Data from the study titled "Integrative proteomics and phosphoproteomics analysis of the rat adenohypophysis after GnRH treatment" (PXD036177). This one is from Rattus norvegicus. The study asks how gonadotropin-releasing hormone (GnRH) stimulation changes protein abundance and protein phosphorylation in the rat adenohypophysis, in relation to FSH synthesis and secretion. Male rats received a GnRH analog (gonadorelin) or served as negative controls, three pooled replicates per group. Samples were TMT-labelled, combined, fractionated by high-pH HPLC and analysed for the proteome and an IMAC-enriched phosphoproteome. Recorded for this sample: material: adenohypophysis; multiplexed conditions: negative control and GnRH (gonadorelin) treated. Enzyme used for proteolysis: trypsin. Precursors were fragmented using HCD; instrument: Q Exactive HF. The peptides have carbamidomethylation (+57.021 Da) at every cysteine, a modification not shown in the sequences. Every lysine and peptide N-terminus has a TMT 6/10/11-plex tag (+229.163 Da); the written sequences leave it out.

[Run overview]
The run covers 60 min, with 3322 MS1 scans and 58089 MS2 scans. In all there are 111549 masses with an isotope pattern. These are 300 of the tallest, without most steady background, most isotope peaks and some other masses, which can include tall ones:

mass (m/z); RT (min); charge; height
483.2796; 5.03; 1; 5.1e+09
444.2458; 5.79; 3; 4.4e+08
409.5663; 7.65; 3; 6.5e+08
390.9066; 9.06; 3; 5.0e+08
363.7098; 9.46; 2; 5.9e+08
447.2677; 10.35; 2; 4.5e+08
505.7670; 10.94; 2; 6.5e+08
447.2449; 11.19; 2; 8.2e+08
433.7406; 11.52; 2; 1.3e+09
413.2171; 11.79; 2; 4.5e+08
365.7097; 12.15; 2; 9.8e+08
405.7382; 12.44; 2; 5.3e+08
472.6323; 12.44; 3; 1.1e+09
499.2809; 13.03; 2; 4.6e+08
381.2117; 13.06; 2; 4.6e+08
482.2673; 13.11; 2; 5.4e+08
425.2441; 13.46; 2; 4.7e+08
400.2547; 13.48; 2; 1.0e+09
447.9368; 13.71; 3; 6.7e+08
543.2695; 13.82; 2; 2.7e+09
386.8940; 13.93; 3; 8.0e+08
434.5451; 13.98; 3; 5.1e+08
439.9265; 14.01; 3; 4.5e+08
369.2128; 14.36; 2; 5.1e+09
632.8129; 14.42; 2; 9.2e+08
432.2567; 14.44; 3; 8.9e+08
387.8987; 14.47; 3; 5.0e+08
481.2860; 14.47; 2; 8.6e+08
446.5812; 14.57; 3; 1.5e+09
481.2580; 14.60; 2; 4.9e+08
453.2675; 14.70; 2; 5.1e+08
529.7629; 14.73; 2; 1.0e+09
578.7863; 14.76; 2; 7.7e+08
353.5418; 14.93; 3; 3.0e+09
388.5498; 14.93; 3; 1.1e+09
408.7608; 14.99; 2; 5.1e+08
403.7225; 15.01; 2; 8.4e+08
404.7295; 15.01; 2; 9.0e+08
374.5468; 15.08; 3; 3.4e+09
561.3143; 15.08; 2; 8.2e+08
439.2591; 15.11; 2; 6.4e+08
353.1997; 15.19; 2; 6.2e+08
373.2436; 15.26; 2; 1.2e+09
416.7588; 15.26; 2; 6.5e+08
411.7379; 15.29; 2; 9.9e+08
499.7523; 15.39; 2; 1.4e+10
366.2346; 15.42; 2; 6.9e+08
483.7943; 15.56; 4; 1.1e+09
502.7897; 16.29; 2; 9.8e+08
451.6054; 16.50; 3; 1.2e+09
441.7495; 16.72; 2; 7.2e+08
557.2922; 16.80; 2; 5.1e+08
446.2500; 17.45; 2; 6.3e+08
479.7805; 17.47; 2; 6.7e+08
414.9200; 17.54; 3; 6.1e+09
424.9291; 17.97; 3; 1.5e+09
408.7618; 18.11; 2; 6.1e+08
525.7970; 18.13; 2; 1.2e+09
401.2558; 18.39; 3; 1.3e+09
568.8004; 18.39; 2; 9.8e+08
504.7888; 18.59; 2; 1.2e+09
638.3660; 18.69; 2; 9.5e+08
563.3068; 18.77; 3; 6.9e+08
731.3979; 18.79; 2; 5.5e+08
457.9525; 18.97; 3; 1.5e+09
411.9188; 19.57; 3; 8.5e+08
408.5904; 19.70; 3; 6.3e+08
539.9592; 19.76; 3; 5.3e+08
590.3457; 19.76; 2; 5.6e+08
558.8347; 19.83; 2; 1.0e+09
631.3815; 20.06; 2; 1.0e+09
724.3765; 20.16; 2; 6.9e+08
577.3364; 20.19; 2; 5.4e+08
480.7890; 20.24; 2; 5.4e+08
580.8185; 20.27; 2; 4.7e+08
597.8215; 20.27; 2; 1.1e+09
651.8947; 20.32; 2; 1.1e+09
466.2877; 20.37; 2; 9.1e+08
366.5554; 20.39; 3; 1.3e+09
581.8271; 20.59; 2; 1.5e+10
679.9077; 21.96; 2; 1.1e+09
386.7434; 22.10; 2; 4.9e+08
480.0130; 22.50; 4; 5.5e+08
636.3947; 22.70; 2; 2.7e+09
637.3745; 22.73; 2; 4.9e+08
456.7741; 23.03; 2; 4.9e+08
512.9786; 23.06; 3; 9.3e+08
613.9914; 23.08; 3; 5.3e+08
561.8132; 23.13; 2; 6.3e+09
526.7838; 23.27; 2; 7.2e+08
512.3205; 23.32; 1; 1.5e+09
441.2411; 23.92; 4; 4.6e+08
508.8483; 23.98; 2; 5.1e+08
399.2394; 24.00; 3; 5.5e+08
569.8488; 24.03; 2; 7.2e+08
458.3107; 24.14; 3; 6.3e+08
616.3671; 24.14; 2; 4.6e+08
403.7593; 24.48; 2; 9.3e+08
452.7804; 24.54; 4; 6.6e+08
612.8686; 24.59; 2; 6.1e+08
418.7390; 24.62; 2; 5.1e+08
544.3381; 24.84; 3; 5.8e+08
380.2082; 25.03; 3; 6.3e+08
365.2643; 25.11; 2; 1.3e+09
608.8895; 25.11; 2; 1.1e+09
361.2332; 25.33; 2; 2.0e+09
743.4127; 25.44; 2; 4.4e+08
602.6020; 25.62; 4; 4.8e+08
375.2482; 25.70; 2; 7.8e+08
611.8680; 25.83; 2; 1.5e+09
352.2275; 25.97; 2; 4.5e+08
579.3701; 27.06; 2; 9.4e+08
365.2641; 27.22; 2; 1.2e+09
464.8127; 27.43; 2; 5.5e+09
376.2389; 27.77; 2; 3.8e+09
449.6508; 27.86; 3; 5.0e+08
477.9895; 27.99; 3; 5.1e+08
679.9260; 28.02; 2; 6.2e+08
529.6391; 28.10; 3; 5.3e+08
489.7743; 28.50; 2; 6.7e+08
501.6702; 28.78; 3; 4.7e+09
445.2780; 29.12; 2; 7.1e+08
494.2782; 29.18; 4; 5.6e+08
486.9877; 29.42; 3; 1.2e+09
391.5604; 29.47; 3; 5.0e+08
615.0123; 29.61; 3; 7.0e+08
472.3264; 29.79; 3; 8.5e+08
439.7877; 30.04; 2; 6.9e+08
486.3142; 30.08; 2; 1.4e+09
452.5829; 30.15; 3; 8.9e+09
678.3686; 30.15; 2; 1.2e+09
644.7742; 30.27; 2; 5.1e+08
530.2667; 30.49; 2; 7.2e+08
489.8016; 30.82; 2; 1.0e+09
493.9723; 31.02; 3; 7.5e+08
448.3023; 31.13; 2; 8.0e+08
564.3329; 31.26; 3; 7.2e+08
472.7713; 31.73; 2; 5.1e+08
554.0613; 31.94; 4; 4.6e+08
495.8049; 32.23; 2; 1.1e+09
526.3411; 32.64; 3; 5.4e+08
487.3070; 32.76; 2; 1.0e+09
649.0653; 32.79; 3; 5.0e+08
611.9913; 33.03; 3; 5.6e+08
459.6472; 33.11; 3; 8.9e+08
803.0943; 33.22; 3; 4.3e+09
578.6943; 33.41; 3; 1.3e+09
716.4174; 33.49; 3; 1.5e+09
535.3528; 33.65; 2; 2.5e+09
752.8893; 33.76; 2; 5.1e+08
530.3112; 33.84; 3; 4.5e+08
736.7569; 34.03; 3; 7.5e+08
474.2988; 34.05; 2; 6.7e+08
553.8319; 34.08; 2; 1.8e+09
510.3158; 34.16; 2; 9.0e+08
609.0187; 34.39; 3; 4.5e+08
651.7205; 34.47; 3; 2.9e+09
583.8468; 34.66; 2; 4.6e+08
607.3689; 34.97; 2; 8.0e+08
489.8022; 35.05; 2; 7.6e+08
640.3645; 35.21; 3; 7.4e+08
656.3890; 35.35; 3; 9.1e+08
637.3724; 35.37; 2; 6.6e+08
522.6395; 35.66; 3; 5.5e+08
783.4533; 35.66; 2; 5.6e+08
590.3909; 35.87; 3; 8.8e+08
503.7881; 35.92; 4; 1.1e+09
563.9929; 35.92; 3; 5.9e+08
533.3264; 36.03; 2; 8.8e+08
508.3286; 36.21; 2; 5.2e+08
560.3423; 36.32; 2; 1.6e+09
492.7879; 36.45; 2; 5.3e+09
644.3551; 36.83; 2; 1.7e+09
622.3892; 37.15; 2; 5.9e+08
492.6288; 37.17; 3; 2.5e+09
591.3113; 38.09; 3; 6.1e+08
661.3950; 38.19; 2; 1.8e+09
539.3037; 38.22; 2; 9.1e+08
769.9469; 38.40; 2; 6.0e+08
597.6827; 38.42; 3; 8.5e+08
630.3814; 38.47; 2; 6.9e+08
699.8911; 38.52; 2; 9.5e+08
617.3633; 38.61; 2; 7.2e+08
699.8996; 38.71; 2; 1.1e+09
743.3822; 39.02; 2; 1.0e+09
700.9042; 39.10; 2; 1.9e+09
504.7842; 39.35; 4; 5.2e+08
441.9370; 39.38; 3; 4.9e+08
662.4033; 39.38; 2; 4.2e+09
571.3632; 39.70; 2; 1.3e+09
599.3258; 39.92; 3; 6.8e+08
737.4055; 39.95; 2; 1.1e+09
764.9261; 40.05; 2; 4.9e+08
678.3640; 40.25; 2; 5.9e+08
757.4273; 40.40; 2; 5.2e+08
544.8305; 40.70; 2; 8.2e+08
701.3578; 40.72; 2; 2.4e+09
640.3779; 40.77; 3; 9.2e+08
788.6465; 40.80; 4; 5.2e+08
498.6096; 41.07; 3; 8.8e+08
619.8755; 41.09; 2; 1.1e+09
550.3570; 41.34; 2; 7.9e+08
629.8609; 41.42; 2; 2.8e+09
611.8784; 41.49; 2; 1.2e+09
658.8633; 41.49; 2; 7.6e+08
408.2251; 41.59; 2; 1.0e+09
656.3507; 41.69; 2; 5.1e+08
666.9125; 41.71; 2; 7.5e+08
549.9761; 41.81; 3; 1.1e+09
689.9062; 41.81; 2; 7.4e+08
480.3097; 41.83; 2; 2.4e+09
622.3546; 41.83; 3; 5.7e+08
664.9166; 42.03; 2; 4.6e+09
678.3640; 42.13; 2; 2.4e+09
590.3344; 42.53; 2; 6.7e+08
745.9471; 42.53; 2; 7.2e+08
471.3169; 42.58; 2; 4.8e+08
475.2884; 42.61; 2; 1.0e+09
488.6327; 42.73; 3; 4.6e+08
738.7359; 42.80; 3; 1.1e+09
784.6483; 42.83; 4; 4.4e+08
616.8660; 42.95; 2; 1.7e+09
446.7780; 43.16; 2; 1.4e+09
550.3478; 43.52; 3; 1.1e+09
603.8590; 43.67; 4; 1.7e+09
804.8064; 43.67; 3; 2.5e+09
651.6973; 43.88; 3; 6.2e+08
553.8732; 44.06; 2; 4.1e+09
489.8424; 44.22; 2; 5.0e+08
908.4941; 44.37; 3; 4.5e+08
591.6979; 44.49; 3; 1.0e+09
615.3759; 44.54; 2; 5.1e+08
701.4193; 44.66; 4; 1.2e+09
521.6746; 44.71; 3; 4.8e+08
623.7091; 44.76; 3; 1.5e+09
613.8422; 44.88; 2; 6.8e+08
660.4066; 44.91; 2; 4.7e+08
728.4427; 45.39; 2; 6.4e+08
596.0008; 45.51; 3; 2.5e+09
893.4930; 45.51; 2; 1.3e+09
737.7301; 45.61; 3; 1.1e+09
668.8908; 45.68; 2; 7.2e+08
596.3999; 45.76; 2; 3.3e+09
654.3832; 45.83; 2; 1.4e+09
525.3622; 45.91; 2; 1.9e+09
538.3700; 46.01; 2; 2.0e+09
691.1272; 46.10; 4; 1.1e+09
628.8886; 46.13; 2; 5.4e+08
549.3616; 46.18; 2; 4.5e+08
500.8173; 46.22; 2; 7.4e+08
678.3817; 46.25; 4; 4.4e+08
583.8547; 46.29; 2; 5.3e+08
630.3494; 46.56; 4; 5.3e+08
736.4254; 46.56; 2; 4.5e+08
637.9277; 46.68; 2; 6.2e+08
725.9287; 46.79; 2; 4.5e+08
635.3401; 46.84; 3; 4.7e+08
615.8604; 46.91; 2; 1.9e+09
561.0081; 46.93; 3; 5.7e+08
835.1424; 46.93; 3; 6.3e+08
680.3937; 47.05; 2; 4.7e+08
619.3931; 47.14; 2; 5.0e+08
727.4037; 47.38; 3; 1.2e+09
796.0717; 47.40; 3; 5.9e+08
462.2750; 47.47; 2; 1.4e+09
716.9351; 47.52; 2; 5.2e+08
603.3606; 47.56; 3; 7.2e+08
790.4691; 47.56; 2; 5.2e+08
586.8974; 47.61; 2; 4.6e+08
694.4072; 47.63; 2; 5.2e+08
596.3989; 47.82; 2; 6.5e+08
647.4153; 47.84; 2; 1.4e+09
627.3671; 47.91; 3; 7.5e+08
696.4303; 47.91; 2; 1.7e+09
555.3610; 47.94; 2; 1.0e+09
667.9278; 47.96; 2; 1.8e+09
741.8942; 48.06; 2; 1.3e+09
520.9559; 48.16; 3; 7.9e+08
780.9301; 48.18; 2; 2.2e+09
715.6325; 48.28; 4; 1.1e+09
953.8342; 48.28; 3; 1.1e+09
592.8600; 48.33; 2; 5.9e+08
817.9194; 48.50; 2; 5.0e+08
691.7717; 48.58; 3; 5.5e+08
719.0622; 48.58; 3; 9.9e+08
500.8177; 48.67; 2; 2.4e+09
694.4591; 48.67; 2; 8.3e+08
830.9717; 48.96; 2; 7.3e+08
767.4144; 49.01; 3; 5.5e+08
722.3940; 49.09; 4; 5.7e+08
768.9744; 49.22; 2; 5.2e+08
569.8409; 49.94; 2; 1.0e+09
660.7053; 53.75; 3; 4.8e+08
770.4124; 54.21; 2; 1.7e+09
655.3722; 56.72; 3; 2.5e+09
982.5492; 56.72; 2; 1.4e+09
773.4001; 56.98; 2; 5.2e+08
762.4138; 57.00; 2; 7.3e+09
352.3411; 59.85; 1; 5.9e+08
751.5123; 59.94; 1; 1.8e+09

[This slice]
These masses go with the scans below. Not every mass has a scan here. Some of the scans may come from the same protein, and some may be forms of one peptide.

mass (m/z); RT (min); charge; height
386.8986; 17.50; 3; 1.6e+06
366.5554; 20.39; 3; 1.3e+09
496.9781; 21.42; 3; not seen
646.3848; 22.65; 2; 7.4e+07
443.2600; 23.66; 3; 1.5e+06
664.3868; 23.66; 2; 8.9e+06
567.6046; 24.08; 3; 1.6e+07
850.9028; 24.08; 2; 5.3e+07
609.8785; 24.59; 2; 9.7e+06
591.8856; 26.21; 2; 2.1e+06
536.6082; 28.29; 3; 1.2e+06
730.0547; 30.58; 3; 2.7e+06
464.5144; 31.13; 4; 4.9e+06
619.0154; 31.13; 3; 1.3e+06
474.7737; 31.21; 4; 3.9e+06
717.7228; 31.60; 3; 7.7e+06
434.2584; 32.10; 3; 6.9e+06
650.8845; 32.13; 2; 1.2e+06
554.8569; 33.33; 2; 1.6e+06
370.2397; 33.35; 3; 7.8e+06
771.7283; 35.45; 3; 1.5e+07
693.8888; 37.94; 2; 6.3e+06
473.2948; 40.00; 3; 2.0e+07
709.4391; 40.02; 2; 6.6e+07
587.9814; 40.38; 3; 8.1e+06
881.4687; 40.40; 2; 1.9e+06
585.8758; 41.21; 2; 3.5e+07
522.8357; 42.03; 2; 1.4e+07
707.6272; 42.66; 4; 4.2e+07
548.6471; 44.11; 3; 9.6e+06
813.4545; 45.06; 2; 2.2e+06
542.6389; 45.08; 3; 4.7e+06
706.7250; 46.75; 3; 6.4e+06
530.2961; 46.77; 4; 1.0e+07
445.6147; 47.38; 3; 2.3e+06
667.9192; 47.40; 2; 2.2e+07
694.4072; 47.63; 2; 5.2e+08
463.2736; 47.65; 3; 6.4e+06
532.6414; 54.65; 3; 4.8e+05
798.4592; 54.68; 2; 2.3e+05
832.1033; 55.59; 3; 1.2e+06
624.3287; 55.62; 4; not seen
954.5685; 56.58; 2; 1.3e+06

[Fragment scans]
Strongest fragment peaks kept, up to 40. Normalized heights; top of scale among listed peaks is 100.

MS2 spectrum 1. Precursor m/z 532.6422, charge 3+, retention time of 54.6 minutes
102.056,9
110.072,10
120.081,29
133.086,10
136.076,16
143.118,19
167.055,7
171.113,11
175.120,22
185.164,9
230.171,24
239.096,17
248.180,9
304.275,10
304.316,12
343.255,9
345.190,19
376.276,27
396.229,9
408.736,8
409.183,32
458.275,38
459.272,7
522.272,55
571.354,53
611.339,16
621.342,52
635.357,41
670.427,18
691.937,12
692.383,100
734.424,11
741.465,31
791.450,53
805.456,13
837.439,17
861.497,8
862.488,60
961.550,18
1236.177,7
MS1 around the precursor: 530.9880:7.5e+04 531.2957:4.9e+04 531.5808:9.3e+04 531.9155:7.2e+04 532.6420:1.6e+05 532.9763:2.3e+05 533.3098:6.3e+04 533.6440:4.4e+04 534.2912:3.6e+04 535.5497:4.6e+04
Peak labels: 136.076 [Imm-Y], 143.118 [int(AV-CO)], 171.113 [int(AV)], 175.120 [y1], 230.171 [whole tag], 343.255 [b1], 345.190 [y3-CH4SO], 409.183 [y3], 458.275 [y4-CH4SO], 522.272 [y4], 571.354 [y5-CH4SO], 621.342 [b3], 635.357 [y5], 670.427 [y6-CH4SO], 692.383 [b4], 734.424 [y6], 741.465 [y7-CH4SO], 791.450 [b5], 805.456 [y7], 862.488 [b6], 961.550 [b7]
Match: LYDAVAVLLSM[Oxidation]R (prob. 0.98)
Protein: Lanosterol synthase (Lss, P48450)

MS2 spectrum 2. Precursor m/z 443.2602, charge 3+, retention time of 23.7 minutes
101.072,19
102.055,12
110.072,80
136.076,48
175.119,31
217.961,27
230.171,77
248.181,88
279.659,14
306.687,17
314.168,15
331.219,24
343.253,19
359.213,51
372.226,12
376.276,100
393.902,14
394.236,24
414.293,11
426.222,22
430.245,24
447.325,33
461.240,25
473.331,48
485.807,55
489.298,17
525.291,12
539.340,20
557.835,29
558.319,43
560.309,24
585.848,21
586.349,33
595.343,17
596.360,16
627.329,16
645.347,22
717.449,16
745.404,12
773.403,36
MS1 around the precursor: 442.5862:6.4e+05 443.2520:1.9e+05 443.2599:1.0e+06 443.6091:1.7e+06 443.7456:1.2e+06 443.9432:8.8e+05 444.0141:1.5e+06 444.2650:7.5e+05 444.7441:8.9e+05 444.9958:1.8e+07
Peak labels: 136.076 [Imm-Y], 230.171 [whole tag], 376.276 [y1], 414.293 [b2], 473.331 [a3], 539.340 [y2], 596.360 [y3]
Match: ALSGSSGYK (prob. 0.95)
Protein: Transcription initiation factor IIE subunit beta (Gtf2e2, D3ZCP9)

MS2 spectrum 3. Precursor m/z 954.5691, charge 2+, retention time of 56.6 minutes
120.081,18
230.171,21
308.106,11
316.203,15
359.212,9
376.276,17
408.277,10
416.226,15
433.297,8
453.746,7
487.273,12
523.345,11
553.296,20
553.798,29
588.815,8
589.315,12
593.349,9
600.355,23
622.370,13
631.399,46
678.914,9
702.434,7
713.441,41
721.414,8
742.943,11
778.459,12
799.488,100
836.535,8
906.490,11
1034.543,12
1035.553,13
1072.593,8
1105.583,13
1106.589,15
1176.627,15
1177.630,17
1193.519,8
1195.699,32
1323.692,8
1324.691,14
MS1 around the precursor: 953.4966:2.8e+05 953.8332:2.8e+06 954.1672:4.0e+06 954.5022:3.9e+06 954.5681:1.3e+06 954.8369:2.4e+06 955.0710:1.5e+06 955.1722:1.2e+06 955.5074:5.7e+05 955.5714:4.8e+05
Peak labels: 120.081 [Imm-F], 230.171 [whole tag], 359.212 [b1], 376.276 [y1], 487.273 [b2], 523.345 [y2], 600.355 [b3], 702.434 [y10-H2O++], 713.441 [b4], 836.535 [y5], 1072.593 [b7], 1195.699 [y8]
Match: EQLLPFDLSIFK (prob. 0.99)
Protein: Nischarin (Nisch, Q4G017)
Likely co-fragmented peptide: YSIQNAQAAFCFSETIPAPTGK, charge 3, m/z 953.83; its peaks: 433.297 [y2], 593.349 [b3], 631.399 [y4], 721.414 [b4], 799.488 [y6], 906.490 [b6], 1034.543 [b7], 1105.583 [b8], 1176.627 [b9], 1323.692 [b10]

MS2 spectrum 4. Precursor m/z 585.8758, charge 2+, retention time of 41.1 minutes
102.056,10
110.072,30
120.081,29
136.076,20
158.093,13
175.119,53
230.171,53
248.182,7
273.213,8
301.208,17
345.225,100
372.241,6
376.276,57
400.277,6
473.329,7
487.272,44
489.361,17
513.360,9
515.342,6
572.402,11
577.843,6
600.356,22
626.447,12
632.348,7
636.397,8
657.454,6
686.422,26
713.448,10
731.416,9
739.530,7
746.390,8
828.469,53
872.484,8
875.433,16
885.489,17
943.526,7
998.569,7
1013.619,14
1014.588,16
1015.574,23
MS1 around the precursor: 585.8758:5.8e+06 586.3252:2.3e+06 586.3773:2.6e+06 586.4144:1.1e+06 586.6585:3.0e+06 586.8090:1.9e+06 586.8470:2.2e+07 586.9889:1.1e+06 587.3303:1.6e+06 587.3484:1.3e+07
Peak labels: 102.056 [Imm-E], 158.093 [y1-NH3], 175.119 [y1], 230.171 [whole tag], 273.213 [a1], 301.208 [b1], 400.277 [b2], 513.360 [b3], 626.447 [b4], 739.530 [b5]
Match: AVLLLQER (prob. 0.80)
Protein: Lanosterol synthase (Lss, P48450), if the peptide is right
Likely co-fragmented peptide: AADIIDGLR, charge 2, m/z 586.85; its peaks: 345.225 [y3], 487.272 [b3], 600.356 [b4], 686.422 [y6], 828.469 [b6], 872.484 [y8], 885.489 [b7], 998.569 [b8]

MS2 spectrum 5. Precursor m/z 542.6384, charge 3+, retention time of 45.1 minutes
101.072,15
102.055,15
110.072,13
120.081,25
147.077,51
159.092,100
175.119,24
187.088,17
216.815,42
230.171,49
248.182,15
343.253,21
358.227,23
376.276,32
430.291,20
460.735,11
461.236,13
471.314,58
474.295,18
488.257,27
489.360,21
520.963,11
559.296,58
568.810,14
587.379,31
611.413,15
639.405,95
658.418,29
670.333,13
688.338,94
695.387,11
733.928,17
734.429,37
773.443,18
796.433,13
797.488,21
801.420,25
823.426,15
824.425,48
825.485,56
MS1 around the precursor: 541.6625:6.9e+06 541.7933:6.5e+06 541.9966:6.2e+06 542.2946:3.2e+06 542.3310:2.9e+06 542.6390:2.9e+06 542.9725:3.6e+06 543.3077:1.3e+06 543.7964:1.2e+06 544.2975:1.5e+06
Peak labels: 101.072 [Imm-Q], 102.055 [Imm-E], 159.092 [Imm-W], 175.119 [y1], 230.171 [whole tag], 358.227 [b1], 471.314 [b2], 488.257 [y4], 559.296 [y5], 611.413 [a4], 639.405 [b4], 670.333 [y6-H2O], 688.338 [y6], 797.488 [a5], 801.420 [y7], 825.485 [b5]
Match: QLPAWIEAANQR (prob. 0.99)
Protein: Nischarin (Nisch, Q4G017)

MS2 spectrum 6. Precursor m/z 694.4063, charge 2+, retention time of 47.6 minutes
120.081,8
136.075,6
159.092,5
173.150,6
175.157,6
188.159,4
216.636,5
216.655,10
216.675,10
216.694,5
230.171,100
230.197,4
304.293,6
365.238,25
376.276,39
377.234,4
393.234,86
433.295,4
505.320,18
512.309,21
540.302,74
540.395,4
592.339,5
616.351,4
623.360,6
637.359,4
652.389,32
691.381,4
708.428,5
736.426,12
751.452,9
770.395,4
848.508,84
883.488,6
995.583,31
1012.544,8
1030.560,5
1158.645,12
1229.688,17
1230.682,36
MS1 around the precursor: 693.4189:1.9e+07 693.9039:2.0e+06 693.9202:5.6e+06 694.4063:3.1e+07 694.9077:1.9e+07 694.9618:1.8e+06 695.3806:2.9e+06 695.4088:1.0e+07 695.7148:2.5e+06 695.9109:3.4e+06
Peak labels: 120.081 [Imm-F], 136.075 [Imm-Y], 230.171 [whole tag], 365.238 [a1], 376.276 [y1], 393.234 [b1], 505.320 [y2], 512.309 [a2], 540.302 [b2], 637.359 [b3], 652.389 [y3], 708.428 [a4], 736.426 [b4], 751.452 [y4], 848.508 [y5], 883.488 [b5], 995.583 [y6], 1012.544 [b6]
Match: YFPVFEK (prob. 0.99)
Protein: Glutathione S-transferase alpha-4 (Gsta4, P14942)

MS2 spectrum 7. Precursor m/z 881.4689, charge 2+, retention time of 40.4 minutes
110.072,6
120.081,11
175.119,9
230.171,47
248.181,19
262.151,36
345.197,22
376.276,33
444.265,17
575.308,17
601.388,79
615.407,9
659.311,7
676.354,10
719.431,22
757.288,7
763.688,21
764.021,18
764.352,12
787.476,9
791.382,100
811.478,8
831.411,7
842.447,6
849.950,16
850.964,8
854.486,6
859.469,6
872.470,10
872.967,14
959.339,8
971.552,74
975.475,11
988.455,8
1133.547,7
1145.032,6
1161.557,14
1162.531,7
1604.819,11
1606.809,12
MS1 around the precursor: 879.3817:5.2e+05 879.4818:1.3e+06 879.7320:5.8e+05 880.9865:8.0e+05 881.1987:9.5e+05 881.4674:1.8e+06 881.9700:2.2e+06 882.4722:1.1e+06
Peak labels: 230.171 [whole tag], 345.197 [b1], 376.276 [y1], 444.265 [b2], 575.308 [b3], 601.388 [y3], 676.354 [b4], 787.476 [y4], 791.382 [b5], 872.470 [prec-H2O++], 872.967 [prec-H2O++ isotope], 971.552 [y6], 975.475 [b7], 1133.547 [a8], 1161.557 [b8]
Match: DVMTDPSWPQK (prob. 0.99)
Protein: Collagen alpha-1(XV) chain (Col15a1, A6IJD5)

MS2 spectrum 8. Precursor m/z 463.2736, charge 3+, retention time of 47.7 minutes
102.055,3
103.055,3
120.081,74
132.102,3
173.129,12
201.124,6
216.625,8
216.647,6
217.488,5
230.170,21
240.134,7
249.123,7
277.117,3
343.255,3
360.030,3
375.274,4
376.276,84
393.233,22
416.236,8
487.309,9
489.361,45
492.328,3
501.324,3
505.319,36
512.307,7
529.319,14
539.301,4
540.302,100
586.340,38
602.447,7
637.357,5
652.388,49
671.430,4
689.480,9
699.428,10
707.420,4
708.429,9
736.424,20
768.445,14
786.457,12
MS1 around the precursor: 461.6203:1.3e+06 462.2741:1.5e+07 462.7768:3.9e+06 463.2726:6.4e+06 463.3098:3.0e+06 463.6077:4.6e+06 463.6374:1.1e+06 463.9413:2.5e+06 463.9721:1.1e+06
Same neutral mass as scan 6, at another charge and at about the same time. Recurring here: that scan's b1, b2, b3, b4, y1, y2 and y3.
Peak labels: 102.055 [Imm-E], 120.081 [Imm-F], 230.170 [whole tag], 249.123 [int(FE-CO)], 277.117 [int(FE)], 376.276 [y1], 393.233 [b1], 487.309 [y2-H2O], 505.319 [y2], 512.307 [a2], 540.302 [b2], 637.357 [b3], 652.388 [y3], 708.429 [a4], 736.424 [b4]
Match: YFPVFEK (prob. 0.99)
Protein: Glutathione S-transferase alpha-4 (Gsta4, P14942)

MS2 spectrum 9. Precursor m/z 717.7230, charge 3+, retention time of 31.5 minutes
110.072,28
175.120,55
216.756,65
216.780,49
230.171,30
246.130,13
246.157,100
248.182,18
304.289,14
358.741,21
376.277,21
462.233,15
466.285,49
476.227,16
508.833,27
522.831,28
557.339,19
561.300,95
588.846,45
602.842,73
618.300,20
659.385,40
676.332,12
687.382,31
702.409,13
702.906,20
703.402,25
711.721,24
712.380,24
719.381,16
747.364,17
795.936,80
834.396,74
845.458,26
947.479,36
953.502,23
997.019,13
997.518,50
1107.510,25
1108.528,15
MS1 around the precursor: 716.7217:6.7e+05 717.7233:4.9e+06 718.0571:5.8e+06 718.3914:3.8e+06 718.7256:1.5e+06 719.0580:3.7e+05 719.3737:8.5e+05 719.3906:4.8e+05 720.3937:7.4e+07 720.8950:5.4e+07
Peak labels: 175.120 [y1], 230.171 [whole tag], 246.157 [y2], 358.741 [b2++], 462.233 [y4], 466.285 [b4++], 522.831 [b5++], 561.300 [y5], 602.842 [b6++], 659.385 [b7++], 676.332 [y6], 702.906 [b8++], 703.402 [b8++ isotope], 711.721 [prec-H2O+++], 747.364 [y7], 795.936 [b10++], 834.396 [y8], 845.458 [b11++], 947.479 [y9], 953.502 [b13++], 1107.510 [y10]
Match: KETNLCLSADVSEAR (prob. 0.99)
Protein: Uridine 5'-monophosphate synthase (Umps, A0ABK0M2N2)

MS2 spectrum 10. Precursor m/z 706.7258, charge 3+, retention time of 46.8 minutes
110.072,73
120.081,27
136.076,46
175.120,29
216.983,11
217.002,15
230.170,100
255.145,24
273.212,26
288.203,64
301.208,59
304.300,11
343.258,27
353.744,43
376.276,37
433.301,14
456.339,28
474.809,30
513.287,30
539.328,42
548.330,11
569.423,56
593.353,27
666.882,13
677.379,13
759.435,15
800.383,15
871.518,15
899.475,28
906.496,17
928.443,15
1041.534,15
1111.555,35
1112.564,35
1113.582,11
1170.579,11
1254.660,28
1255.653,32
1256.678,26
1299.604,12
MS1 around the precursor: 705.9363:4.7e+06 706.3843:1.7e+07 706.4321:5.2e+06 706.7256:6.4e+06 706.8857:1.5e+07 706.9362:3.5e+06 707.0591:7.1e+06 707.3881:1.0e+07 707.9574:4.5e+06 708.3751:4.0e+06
Peak labels: 110.072 [Imm-H], 175.120 [y1], 230.170 [whole tag], 288.203 [y2], 343.258 [b1], 353.744 [b4++], 456.339 [b2], 474.809 [b6++], 539.328 [b7++], 569.423 [b3], 800.383 [y6], 928.443 [y7], 1041.534 [y8], 1170.579 [y9], 1299.604 [y10]
Match: LLLHLEELQMEHDIR (prob. 0.99)
Protein: RNA helicase (Mov10, A6K3P8)

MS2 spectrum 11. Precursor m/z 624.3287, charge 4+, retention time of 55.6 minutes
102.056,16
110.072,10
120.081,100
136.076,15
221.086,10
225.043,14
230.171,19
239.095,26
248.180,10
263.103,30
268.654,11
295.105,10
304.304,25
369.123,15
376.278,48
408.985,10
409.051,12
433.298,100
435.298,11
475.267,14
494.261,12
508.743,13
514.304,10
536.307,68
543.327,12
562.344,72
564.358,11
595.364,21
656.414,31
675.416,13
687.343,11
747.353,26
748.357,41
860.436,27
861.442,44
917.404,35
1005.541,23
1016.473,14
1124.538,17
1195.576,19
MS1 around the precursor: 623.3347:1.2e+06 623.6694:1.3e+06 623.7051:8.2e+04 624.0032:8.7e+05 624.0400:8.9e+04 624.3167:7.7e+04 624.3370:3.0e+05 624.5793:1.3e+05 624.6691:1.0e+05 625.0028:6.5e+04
Peak labels: 120.081 [Imm-F], 230.171 [whole tag], 268.654 [y2++], 376.278 [y1], 475.267 [b3], 536.307 [y2], 687.343 [b5], 917.404 [b7], 1016.473 [b8]
Match: ASSPDDDVQQVVFDLICK (prob. 0.90)
Protein: DOP1 leucine zipper like protein A (Dop1a, D4A0Y2)

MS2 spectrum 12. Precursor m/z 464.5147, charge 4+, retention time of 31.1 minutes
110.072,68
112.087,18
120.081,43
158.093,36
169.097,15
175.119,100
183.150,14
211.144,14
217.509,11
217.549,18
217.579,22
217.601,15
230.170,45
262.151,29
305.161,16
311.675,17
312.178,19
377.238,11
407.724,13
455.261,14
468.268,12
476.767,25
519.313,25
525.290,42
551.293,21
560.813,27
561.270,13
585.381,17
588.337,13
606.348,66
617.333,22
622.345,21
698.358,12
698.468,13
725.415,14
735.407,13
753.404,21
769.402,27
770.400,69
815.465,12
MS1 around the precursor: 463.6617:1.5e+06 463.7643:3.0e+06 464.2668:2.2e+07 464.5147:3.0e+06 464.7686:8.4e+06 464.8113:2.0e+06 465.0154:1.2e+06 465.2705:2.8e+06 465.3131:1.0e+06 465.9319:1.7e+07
Peak labels: 110.072 [Imm-H], 112.087 [Imm-R-NH3], 158.093 [y1-NH3], 175.119 [y1], 230.170 [whole tag], 311.675 [y6++], 312.178 [y2], 468.268 [y4], 476.767 [b6++], 525.290 [y5], 560.813 [b8++], 622.345 [y6], 815.465 [b5]
Match: LAQCLHPALPGGVHR (prob. 0.99)
Protein: DOP1 leucine zipper like protein A (Dop1a, D4A0Y2)

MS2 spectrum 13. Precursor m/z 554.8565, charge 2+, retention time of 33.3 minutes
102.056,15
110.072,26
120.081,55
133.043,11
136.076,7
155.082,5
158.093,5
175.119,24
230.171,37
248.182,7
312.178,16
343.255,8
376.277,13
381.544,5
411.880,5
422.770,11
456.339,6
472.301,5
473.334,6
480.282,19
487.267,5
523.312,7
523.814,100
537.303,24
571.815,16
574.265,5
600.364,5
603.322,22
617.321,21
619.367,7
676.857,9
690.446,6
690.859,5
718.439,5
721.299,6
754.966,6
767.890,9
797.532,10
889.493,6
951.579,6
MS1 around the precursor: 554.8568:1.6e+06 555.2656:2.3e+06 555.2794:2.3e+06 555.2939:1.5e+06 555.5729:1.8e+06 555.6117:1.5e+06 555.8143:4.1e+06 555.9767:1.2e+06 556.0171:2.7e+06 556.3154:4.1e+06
Peak labels: 102.056 [Imm-E], 110.072 [Imm-H], 158.093 [y1-NH3], 175.119 [y1], 230.171 [whole tag], 312.178 [y2], 343.255 [b1], 456.339 [b2], 797.532 [b5]
Match: LIVLEHR (prob. 0.95)
Protein: DOP1 leucine zipper like protein A (Dop1a, D4A0Y2)

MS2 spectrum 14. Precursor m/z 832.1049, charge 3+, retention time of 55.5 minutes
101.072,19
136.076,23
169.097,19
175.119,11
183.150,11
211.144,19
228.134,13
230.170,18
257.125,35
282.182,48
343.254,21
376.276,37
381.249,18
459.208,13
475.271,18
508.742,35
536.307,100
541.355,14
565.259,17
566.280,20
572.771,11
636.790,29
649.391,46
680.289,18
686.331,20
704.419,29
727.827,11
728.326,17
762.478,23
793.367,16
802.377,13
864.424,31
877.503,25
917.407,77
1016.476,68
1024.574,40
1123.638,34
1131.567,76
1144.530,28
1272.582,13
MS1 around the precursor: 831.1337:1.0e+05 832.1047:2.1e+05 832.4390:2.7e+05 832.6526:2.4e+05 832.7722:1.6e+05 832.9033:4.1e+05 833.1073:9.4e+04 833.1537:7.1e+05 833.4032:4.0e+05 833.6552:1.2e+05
Same neutral mass as scan 11, in a different charge state and at about the same time. Shared peaks include that scan's b3, b7, b8, y1 and y2.
Peak labels: 101.072 [Imm-Q], 228.134 [int(VQ)], 230.170 [whole tag], 257.125 [int(QQ)], 376.276 [y1], 475.271 [b3], 536.307 [y2], 649.391 [y3], 762.478 [y4], 802.377 [b6], 877.503 [y5], 917.407 [b7], 1016.476 [b8], 1024.574 [y6], 1123.638 [y7], 1144.530 [b9], 1272.582 [b10]
Match: ASSPDDDVQQVVFDLICK (prob. 0.99)
Protein: DOP1 leucine zipper like protein A (Dop1a, D4A0Y2)

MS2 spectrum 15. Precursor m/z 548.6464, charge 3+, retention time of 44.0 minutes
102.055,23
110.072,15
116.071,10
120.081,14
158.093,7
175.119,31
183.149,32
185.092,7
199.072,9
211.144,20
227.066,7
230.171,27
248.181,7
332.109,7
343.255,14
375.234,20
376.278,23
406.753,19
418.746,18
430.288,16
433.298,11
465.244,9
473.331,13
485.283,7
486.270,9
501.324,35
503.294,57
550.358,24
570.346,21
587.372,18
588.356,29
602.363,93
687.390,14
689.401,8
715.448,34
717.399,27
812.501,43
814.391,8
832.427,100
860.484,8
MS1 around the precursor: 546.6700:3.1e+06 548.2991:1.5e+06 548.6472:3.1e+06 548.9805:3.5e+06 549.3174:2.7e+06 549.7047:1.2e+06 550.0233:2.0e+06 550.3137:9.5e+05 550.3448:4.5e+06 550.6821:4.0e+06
Peak labels: 102.055 [Imm-E], 158.093 [y1-NH3], 175.119 [y1], 183.149 [int(PL-CO)], 211.144 [int(PL)], 230.171 [whole tag], 332.109 [int(SED)], 343.255 [b1], 375.234 [y3], 406.753 [y7++], 430.288 [b2], 473.331 [a3], 485.283 [y4-H2O], 486.270 [y4-NH3], 501.324 [b3], 503.294 [y4], 570.346 [b4-H2O], 588.356 [b4], 602.363 [y5], 689.401 [a5], 715.448 [y6], 717.399 [b5], 812.501 [y7], 832.427 [b6]
Match: LSASEDPLVQSLR (prob. 0.99)
Protein: Lanosterol synthase (Lss, P48450)

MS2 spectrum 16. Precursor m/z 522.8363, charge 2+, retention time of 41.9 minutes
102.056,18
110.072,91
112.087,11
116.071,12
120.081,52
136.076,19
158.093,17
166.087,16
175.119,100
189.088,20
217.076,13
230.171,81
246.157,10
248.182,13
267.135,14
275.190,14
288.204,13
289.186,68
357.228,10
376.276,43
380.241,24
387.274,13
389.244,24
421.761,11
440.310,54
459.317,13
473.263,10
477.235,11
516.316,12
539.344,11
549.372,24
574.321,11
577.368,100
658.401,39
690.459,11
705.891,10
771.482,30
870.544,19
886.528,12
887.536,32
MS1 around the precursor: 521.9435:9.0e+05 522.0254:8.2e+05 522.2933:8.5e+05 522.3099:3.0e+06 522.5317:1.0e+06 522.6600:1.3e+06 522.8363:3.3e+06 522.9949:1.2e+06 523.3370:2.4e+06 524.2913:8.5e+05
Peak labels: 102.056 [Imm-E], 112.087 [Imm-R-NH3], 158.093 [y1-NH3], 175.119 [y1], 230.171 [whole tag], 387.274 [y3], 516.316 [y4], 658.401 [b4], 771.482 [b5], 870.544 [b6]
Match: SVLELVR (prob. 0.98)
Protein: Ribosomal protein S6 kinase (Rps6ka4, D3ZSB7)

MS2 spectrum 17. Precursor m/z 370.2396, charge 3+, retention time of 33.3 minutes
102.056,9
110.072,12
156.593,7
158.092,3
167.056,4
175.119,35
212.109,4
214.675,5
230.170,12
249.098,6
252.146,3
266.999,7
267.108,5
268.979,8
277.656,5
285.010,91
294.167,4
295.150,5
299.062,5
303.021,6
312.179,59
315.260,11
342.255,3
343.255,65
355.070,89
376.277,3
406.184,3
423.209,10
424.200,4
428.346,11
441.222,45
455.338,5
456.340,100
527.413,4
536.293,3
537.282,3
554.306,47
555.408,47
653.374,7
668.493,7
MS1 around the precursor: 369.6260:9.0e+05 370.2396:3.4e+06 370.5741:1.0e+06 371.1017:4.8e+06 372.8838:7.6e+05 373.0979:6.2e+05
Same neutral mass as scan 13, at another charge and at about the same time. Recurring here: scan 13's b1, b2, y1 and y2.
Peak labels: 102.056 [Imm-E], 110.072 [Imm-H], 156.593 [y2++], 158.092 [y1-NH3], 175.119 [y1], 212.109 [y3-H2O++], 230.170 [whole tag], 249.098 [int(EH-H2O)], 267.108 [int(EH)], 277.656 [y4++], 294.167 [y2-H2O], 295.150 [y2-NH3], 312.179 [y2], 315.260 [a1], 343.255 [b1], 423.209 [y3-H2O], 428.346 [a2], 441.222 [y3], 456.340 [b2], 527.413 [a3], 536.293 [y4-H2O], 537.282 [y4-NH3], 554.306 [y4], 555.408 [b3], 653.374 [y5], 668.493 [b4]
Match: LIVLEHR (prob. 0.99)
Protein: DOP1 leucine zipper like protein A (Dop1a, D4A0Y2)

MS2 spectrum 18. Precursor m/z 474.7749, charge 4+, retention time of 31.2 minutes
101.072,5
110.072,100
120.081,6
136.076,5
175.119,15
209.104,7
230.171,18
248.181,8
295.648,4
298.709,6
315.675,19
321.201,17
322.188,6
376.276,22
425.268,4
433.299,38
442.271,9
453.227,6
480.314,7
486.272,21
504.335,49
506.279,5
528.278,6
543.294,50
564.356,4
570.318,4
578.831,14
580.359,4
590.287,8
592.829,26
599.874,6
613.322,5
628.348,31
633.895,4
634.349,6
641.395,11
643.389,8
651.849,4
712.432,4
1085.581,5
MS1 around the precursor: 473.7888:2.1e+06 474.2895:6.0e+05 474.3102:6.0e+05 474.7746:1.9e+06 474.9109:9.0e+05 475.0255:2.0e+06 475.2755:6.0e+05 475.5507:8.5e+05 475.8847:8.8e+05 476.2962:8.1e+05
Peak labels: 110.072 [Imm-H], 209.104 [int(AH)], 230.171 [whole tag], 315.675 [b3++], 321.201 [y4++], 376.276 [y1], 433.299 [y2], 486.272 [b6++], 504.335 [y3], 543.294 [b7++], 592.829 [b8++], 628.348 [b9++], 641.395 [y4], 712.432 [y5], 1085.581 [b7]
Match: REDLLN[Deamidated]NVAHAGK (prob. 0.90); else REDLLNN[Deamidated]VAHAGK (prob. 0.10)
Protein: 4-aminobutyrate aminotransferase, mitochondrial (Abat, P50554)

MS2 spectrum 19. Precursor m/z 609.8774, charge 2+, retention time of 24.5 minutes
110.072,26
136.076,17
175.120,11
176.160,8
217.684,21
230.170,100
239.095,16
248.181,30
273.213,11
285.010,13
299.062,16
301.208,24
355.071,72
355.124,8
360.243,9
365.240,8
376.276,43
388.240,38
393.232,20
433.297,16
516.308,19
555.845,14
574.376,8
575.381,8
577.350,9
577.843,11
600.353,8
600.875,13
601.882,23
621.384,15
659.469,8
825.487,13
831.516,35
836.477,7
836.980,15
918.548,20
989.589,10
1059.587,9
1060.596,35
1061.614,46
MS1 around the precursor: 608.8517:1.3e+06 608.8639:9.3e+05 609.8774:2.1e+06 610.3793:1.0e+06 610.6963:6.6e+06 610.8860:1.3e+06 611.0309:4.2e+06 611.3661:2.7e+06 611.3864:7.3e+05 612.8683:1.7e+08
Peak labels: 230.170 [whole tag], 273.213 [a1], 301.208 [b1], 360.243 [a2], 376.276 [y1], 388.240 [b2], 433.297 [y2], 600.875 [prec-H2O++], 621.384 [y4], 831.516 [y6], 918.548 [y7]
Match: ASPLSTGK (prob. 0.99)
Protein: Collagen alpha-1(XV) chain (Col15a1, A6IJD5)

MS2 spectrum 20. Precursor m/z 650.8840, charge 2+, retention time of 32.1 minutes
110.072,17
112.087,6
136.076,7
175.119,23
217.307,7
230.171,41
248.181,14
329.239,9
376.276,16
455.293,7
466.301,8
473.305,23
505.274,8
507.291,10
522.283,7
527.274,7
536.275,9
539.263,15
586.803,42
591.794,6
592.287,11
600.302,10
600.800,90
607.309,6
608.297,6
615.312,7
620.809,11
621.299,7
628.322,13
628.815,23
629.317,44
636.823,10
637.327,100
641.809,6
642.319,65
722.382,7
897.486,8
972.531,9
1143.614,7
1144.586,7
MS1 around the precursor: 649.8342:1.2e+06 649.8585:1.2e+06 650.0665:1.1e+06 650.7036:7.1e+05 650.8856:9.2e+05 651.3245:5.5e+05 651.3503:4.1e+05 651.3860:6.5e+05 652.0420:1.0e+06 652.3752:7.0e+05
Peak labels: 110.072 [Imm-H], 112.087 [Imm-R-NH3], 136.076 [Imm-Y], 175.119 [y1], 230.171 [whole tag], 329.239 [b1], 466.301 [b2], 608.297 [y5-NH3], 722.382 [y6], 972.531 [y8]
Match: VHLPSSIYR (prob. 0.90)
Protein: RNA helicase (Mov10, A6K3P8)

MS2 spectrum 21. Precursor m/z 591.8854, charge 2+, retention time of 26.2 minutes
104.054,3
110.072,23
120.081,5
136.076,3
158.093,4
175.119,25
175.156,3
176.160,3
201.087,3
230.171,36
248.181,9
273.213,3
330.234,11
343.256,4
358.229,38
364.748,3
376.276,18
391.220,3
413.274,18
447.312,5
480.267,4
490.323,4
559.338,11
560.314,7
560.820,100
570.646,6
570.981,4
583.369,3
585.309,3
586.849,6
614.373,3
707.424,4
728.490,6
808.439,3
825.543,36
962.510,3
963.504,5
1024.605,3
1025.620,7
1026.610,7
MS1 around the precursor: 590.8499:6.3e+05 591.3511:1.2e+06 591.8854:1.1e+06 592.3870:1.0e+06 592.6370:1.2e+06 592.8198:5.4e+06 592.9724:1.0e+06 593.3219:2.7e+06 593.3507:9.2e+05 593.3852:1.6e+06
Peak labels: 230.171 [whole tag], 330.234 [a1], 358.229 [b1], 364.748 [y5++], 376.276 [y1], 413.274 [y6++], 447.312 [y2], 583.369 [prec-NH3++], 728.490 [y5], 825.543 [y6]
Match: QPPAIAK (prob. 0.98)
Protein: DOP1 leucine zipper like protein A (Dop1a, D4A0Y2)

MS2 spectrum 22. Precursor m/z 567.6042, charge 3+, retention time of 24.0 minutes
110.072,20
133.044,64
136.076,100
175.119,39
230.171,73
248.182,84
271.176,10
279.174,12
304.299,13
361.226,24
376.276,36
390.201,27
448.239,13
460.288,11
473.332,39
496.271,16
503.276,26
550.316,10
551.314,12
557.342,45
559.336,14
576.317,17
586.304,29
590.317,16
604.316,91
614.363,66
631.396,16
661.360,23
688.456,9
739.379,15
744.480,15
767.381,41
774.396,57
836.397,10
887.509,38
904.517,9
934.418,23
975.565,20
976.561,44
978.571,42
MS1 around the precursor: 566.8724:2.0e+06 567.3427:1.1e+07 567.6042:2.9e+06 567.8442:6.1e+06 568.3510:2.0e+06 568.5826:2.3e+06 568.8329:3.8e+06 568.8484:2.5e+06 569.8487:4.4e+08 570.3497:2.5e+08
Peak labels: 133.044 [Imm-C(cam)], 136.076 [Imm-Y], 175.119 [y1], 230.171 [whole tag], 279.174 [y5++], 460.288 [y4], 557.342 [y5], 576.317 [a4], 586.304 [b4-H2O], 604.316 [b4], 614.363 [y6], 739.379 [a5], 767.381 [b5], 774.396 [y7], 934.418 [y8]
Match: SEGTYCCGPVSVR (prob. 0.99)
Protein: Protein-glutamine gamma-glutamyltransferase 2 (Tgm2, Q9WVJ6)

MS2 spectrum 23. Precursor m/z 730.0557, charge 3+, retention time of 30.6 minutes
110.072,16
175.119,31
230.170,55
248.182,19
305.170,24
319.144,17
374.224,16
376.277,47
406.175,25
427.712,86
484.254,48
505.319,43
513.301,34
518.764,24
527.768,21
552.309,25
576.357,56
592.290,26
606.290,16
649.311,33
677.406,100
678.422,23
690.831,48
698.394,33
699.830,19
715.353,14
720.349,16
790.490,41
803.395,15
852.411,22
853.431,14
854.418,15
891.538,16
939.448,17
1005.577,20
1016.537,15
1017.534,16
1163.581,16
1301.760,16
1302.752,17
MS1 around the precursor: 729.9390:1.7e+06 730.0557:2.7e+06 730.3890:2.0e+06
Peak labels: 110.072 [Imm-H], 230.170 [whole tag], 305.170 [b5++], 376.277 [y1], 427.712 [b7++], 484.254 [b8++], 505.319 [y2], 518.764 [b9-H2O++], 527.768 [b9++], 552.309 [b4], 576.357 [y3], 592.290 [b10++], 649.311 [b11++], 677.406 [y4], 690.831 [b12-H2O++], 699.830 [b12++], 790.490 [y5], 854.418 [b7], 891.538 [y6], 1005.577 [y7]
Match: GGAHGMNLSENTLTAEK (prob. 0.99)
Protein: Intraflagellar transport associated protein (Iftap, A0ABK0L9T8)

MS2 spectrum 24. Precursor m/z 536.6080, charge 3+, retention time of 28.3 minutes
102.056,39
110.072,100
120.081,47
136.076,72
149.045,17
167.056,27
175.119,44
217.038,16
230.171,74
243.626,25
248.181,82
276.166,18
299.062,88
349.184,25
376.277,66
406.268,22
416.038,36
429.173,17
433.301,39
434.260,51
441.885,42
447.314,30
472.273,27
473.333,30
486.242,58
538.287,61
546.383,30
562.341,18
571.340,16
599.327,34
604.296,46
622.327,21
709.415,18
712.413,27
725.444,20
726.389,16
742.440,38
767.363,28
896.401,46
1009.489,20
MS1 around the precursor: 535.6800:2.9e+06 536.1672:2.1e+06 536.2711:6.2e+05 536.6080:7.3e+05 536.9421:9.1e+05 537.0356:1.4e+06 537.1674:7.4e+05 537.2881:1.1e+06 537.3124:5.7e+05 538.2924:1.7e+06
Peak labels: 102.056 [Imm-E], 110.072 [Imm-H], 136.076 [Imm-Y], 175.119 [y1], 230.171 [whole tag], 243.626 [y4++], 349.184 [y3], 486.242 [y4], 599.327 [y5], 604.296 [b3], 712.413 [y6], 767.363 [b4], 896.401 [b5], 1009.489 [b6]
Match: MENYELIHSSR (prob. 0.99)
Protein: Nischarin (Nisch, Q4G017)

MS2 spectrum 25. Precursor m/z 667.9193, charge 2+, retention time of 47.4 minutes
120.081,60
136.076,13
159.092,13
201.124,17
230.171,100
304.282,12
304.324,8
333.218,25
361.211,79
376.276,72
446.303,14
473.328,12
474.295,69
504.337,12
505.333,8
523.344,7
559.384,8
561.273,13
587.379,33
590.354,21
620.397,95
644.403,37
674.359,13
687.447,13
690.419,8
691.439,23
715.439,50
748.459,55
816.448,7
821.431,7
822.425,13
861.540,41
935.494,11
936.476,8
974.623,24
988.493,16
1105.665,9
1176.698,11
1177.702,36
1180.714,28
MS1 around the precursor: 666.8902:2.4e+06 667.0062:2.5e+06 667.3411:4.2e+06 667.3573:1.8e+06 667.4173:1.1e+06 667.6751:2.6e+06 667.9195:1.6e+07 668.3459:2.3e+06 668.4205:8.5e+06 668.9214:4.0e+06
Peak labels: 120.081 [Imm-F], 230.171 [whole tag], 333.218 [a1], 361.211 [b1], 376.276 [y1], 446.303 [a2], 474.295 [b2], 505.333 [y2-H2O], 523.344 [y2], 559.384 [a3], 587.379 [b3], 620.397 [y3], 644.403 [b4], 687.447 [a5], 691.439 [y4], 715.439 [b5], 748.459 [y5], 861.540 [y6], 974.623 [y7]
Match: MIIGAPFK (prob. 0.99)
Protein: Glutathione S-transferase alpha-4 (Gsta4, P14942)

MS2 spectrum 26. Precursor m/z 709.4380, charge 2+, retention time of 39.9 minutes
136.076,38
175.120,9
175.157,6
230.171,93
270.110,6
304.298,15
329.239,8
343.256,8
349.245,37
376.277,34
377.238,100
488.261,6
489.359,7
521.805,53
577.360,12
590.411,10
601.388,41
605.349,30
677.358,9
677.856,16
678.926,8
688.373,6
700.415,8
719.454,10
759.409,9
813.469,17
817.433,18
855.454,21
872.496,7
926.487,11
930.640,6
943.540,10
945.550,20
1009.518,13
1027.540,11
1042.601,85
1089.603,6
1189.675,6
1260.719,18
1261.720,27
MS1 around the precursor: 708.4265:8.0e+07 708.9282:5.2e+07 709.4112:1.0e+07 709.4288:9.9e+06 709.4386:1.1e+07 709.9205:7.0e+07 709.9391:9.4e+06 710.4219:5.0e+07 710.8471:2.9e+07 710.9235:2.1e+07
Peak labels: 230.171 [whole tag], 376.277 [y1], 488.261 [b2], 688.373 [b4], 759.409 [b5], 872.496 [b6], 943.540 [b7], 1042.601 [b8]
Match: EESLALAVK (prob. 0.99)
Protein: Glutathione S-transferase alpha-4 (Gsta4, P14942)

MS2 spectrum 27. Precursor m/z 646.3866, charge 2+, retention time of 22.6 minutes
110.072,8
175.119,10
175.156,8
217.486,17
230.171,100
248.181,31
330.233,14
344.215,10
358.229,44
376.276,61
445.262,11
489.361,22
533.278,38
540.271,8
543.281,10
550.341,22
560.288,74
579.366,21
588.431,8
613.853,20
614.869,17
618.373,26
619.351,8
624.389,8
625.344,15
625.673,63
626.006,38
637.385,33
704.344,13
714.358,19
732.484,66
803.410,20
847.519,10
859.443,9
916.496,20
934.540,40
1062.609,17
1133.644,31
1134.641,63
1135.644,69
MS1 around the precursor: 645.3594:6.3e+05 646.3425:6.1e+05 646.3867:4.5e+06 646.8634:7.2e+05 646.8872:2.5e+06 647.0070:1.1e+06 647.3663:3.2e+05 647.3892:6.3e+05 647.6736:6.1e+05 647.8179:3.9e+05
Peak labels: 230.171 [whole tag], 330.233 [a1], 358.229 [b1], 376.276 [y1], 445.262 [b2], 489.361 [y2], 560.288 [b3], 588.431 [y3], 637.385 [prec-H2O++], 704.344 [b5], 732.484 [y5], 803.410 [b6], 847.519 [y6], 916.496 [b7], 934.540 [y7]
Match: QSDGSVLK (prob. 0.99)
Protein: Protein-glutamine gamma-glutamyltransferase 2 (Tgm2, Q9WVJ6)

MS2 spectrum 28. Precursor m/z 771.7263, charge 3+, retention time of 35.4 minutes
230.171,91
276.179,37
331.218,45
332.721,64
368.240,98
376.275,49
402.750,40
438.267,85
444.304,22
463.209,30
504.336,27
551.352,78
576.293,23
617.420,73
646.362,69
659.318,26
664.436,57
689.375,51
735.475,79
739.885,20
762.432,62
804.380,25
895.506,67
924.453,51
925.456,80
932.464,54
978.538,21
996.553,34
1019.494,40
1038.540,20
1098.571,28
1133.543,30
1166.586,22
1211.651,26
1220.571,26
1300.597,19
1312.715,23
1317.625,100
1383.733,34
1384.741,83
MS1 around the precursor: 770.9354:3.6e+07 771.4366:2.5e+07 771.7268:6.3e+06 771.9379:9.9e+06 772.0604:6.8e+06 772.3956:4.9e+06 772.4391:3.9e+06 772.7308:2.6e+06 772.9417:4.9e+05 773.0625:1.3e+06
Peak labels: 230.171 [whole tag], 276.179 [b3++], 332.721 [b4++], 368.240 [b5++], 438.267 [b2], 463.209 [y3], 551.352 [b3], 576.293 [y4], 659.318 [y12++], 664.436 [b4], 689.375 [y5], 735.475 [b5], 895.506 [b6], 932.464 [y8], 978.538 [b7-H2O], 996.553 [b7], 1019.494 [y9], 1133.543 [y10], 1220.571 [y11], 1300.597 [y12-NH3], 1317.625 [y12]
Match: AHILACTPSNSGADLLCQR (prob. 0.99)
Protein: RNA helicase (Mov10, A6K3P8)

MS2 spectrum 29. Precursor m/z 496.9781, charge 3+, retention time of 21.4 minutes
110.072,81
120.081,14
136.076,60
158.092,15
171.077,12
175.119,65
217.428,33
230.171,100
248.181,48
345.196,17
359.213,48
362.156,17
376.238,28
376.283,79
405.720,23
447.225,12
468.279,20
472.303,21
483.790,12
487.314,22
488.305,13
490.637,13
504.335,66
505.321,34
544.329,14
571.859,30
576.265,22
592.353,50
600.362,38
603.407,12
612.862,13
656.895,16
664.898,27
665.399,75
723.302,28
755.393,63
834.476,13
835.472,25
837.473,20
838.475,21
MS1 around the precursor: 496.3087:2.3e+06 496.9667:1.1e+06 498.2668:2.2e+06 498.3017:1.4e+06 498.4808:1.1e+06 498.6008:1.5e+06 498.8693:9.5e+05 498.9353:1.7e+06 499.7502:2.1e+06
Peak labels: 158.092 [y1-NH3], 175.119 [y1], 230.171 [whole tag], 345.196 [b1], 472.303 [b4++], 490.637 [prec-NH3+++], 544.329 [y5], 571.859 [b6++], 600.362 [b7++], 656.895 [b8++]
Match: DKLQAQGIR with an M+2 precursor (prob. 0.95)
Protein: Uridine 5'-monophosphate synthase (Umps, A0ABK0M2N2)

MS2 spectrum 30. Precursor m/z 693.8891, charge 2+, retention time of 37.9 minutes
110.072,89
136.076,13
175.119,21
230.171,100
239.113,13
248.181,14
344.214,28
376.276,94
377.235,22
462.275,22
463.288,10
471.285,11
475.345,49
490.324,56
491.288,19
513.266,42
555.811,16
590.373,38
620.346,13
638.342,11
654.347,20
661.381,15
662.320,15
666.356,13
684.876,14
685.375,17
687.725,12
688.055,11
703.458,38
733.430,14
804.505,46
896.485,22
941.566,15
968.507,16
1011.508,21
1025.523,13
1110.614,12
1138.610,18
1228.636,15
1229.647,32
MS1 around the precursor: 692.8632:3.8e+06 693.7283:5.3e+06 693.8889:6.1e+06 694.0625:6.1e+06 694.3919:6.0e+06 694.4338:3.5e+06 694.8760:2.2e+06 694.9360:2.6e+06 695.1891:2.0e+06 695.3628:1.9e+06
Peak labels: 136.076 [Imm-Y], 230.171 [whole tag], 344.214 [b1], 376.276 [y1], 463.288 [a2], 491.288 [b2], 620.346 [y3], 654.347 [b3], 685.375 [prec-NH3++], 733.430 [y4], 1011.508 [b6]
Match: NFYLEDK (prob. 0.99)
Protein: Deoxynucleotidyltransferase, terminal, interacting protein 2 (Dnttip2, D3ZHM7)

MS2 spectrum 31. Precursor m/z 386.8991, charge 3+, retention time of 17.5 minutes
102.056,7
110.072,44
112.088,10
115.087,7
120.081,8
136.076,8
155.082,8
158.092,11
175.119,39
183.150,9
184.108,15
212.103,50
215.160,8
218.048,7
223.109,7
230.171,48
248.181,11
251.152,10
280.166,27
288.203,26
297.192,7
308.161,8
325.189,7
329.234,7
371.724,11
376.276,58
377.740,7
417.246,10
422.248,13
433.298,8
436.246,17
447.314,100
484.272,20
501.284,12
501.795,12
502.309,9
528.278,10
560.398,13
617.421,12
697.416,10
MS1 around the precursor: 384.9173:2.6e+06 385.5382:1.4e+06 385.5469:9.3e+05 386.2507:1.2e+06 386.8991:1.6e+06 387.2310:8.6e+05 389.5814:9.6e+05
Peak labels: 102.056 [Imm-E], 112.088 [Imm-R-NH3], 158.092 [y1-NH3], 175.119 [y1], 230.171 [whole tag], 251.152 [b2++], 288.203 [y2], 371.724 [b4++], 417.246 [y3], 436.246 [b5++], 484.272 [b2-NH3], 528.278 [y4-NH3]
Match: RDLQELR (prob. 0.99)
Protein: Vacuolar protein sorting-associated protein 18 homolog (Vps18, F7F0E9)

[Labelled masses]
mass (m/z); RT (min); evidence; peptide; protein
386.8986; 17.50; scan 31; RDLQELR; Vps18
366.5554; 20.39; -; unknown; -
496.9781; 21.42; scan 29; DKLQAQGIR with an M+2 precursor; Umps
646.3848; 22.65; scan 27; QSDGSVLK; Tgm2
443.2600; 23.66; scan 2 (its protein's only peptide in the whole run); ALSGSSGYK; Gtf2e2 (rests on one peptide)
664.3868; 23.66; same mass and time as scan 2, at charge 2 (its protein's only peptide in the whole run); ALSGSSGYK; Gtf2e2 (rests on one peptide)
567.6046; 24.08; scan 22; SEGTYCCGPVSVR; Tgm2
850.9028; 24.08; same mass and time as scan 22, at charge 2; SEGTYCCGPVSVR; Tgm2
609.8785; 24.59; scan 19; ASPLSTGK; Col15a1
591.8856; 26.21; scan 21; QPPAIAK; Dop1a
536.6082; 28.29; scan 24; MENYELIHSSR; Nisch
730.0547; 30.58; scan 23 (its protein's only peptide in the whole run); GGAHGMNLSENTLTAEK; Iftap (rests on one peptide)
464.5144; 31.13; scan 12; LAQCLHPALPGGVHR; Dop1a
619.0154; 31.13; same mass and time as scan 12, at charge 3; LAQCLHPALPGGVHR; Dop1a
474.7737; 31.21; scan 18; REDLLN[Deamidated]NVAHAGK (site uncertain); Abat
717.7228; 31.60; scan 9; KETNLCLSADVSEAR; Umps
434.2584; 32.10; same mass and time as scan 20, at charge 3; VHLPSSIYR; Mov10
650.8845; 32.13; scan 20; VHLPSSIYR; Mov10
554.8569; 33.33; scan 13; LIVLEHR; Dop1a
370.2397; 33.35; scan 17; LIVLEHR; Dop1a
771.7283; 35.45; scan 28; AHILACTPSNSGADLLCQR; Mov10
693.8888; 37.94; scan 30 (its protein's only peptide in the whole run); NFYLEDK; Dnttip2 (rests on one peptide)
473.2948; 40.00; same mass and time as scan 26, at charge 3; EESLALAVK; Gsta4
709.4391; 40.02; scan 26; EESLALAVK; Gsta4
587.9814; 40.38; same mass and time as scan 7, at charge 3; DVMTDPSWPQK; Col15a1
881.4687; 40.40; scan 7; DVMTDPSWPQK; Col15a1
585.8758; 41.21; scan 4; AVLLLQER (uncertain); Lss, if the peptide is right
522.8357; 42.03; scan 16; SVLELVR; Rps6ka4
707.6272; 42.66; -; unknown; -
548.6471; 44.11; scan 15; LSASEDPLVQSLR; Lss
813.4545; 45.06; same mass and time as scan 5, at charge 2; QLPAWIEAANQR; Nisch
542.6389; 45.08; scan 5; QLPAWIEAANQR; Nisch
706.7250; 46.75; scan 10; LLLHLEELQMEHDIR; Mov10
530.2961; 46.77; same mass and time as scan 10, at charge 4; LLLHLEELQMEHDIR; Mov10
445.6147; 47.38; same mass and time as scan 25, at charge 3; MIIGAPFK; Gsta4
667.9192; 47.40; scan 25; MIIGAPFK; Gsta4
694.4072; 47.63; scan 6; YFPVFEK; Gsta4
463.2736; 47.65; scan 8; YFPVFEK; Gsta4
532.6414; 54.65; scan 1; LYDAVAVLLSM[Oxidation]R; Lss
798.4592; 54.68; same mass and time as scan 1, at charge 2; LYDAVAVLLSM[Oxidation]R; Lss
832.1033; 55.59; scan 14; ASSPDDDVQQVVFDLICK; Dop1a
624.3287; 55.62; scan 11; ASSPDDDVQQVVFDLICK; Dop1a
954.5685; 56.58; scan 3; EQLLPFDLSIFK; Nisch

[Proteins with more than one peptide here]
- Scans 1 and 15: 2 peptides of Lanosterol synthase (Lss, P48450). These scans cover residues 249-261 and 484-495 of its 733 residues. Scan 4 may belong here too.
- Scans 3, 5 and 24: 3 peptides of Nischarin (Nisch, Q4G017). These scans cover residues 207-218, 618-629 and 1302-1312 of its 1502 residues.
- Scans 6, 8, 25 and 26: 3 peptides of Glutathione S-transferase alpha-4 (Gsta4, P14942). These scans cover residues 105-112, 118-126 and 132-138 of its 222 residues.
- Scans 7 and 19: 2 peptides of Collagen alpha-1(XV) chain (Col15a1, A6IJD5). These scans cover residues 1310-1320 and 1352-1359 of its 1387 residues.
- Scans 9 and 29: 2 peptides of Uridine 5'-monophosphate synthase (Umps, A0ABK0M2N2). These scans cover residues 161-169 and 250-264 of its 494 residues.
- Scans 10, 20 and 28: 3 peptides of RNA helicase (Mov10, A6K3P8). These scans cover residues 343-357, 549-567 and 570-578 of its 1004 residues.
- Scans 11, 12, 13, 14, 17 and 21: 4 peptides of DOP1 leucine zipper like protein A (Dop1a, D4A0Y2). These scans cover residues 67-81, 1130-1147, 1576-1582 and 1871-1877 of its 2469 residues.
- Scans 22 and 27: 2 peptides of Protein-glutamine gamma-glutamyltransferase 2 (Tgm2, Q9WVJ6). These scans cover residues 365-377 and 407-414 of its 686 residues.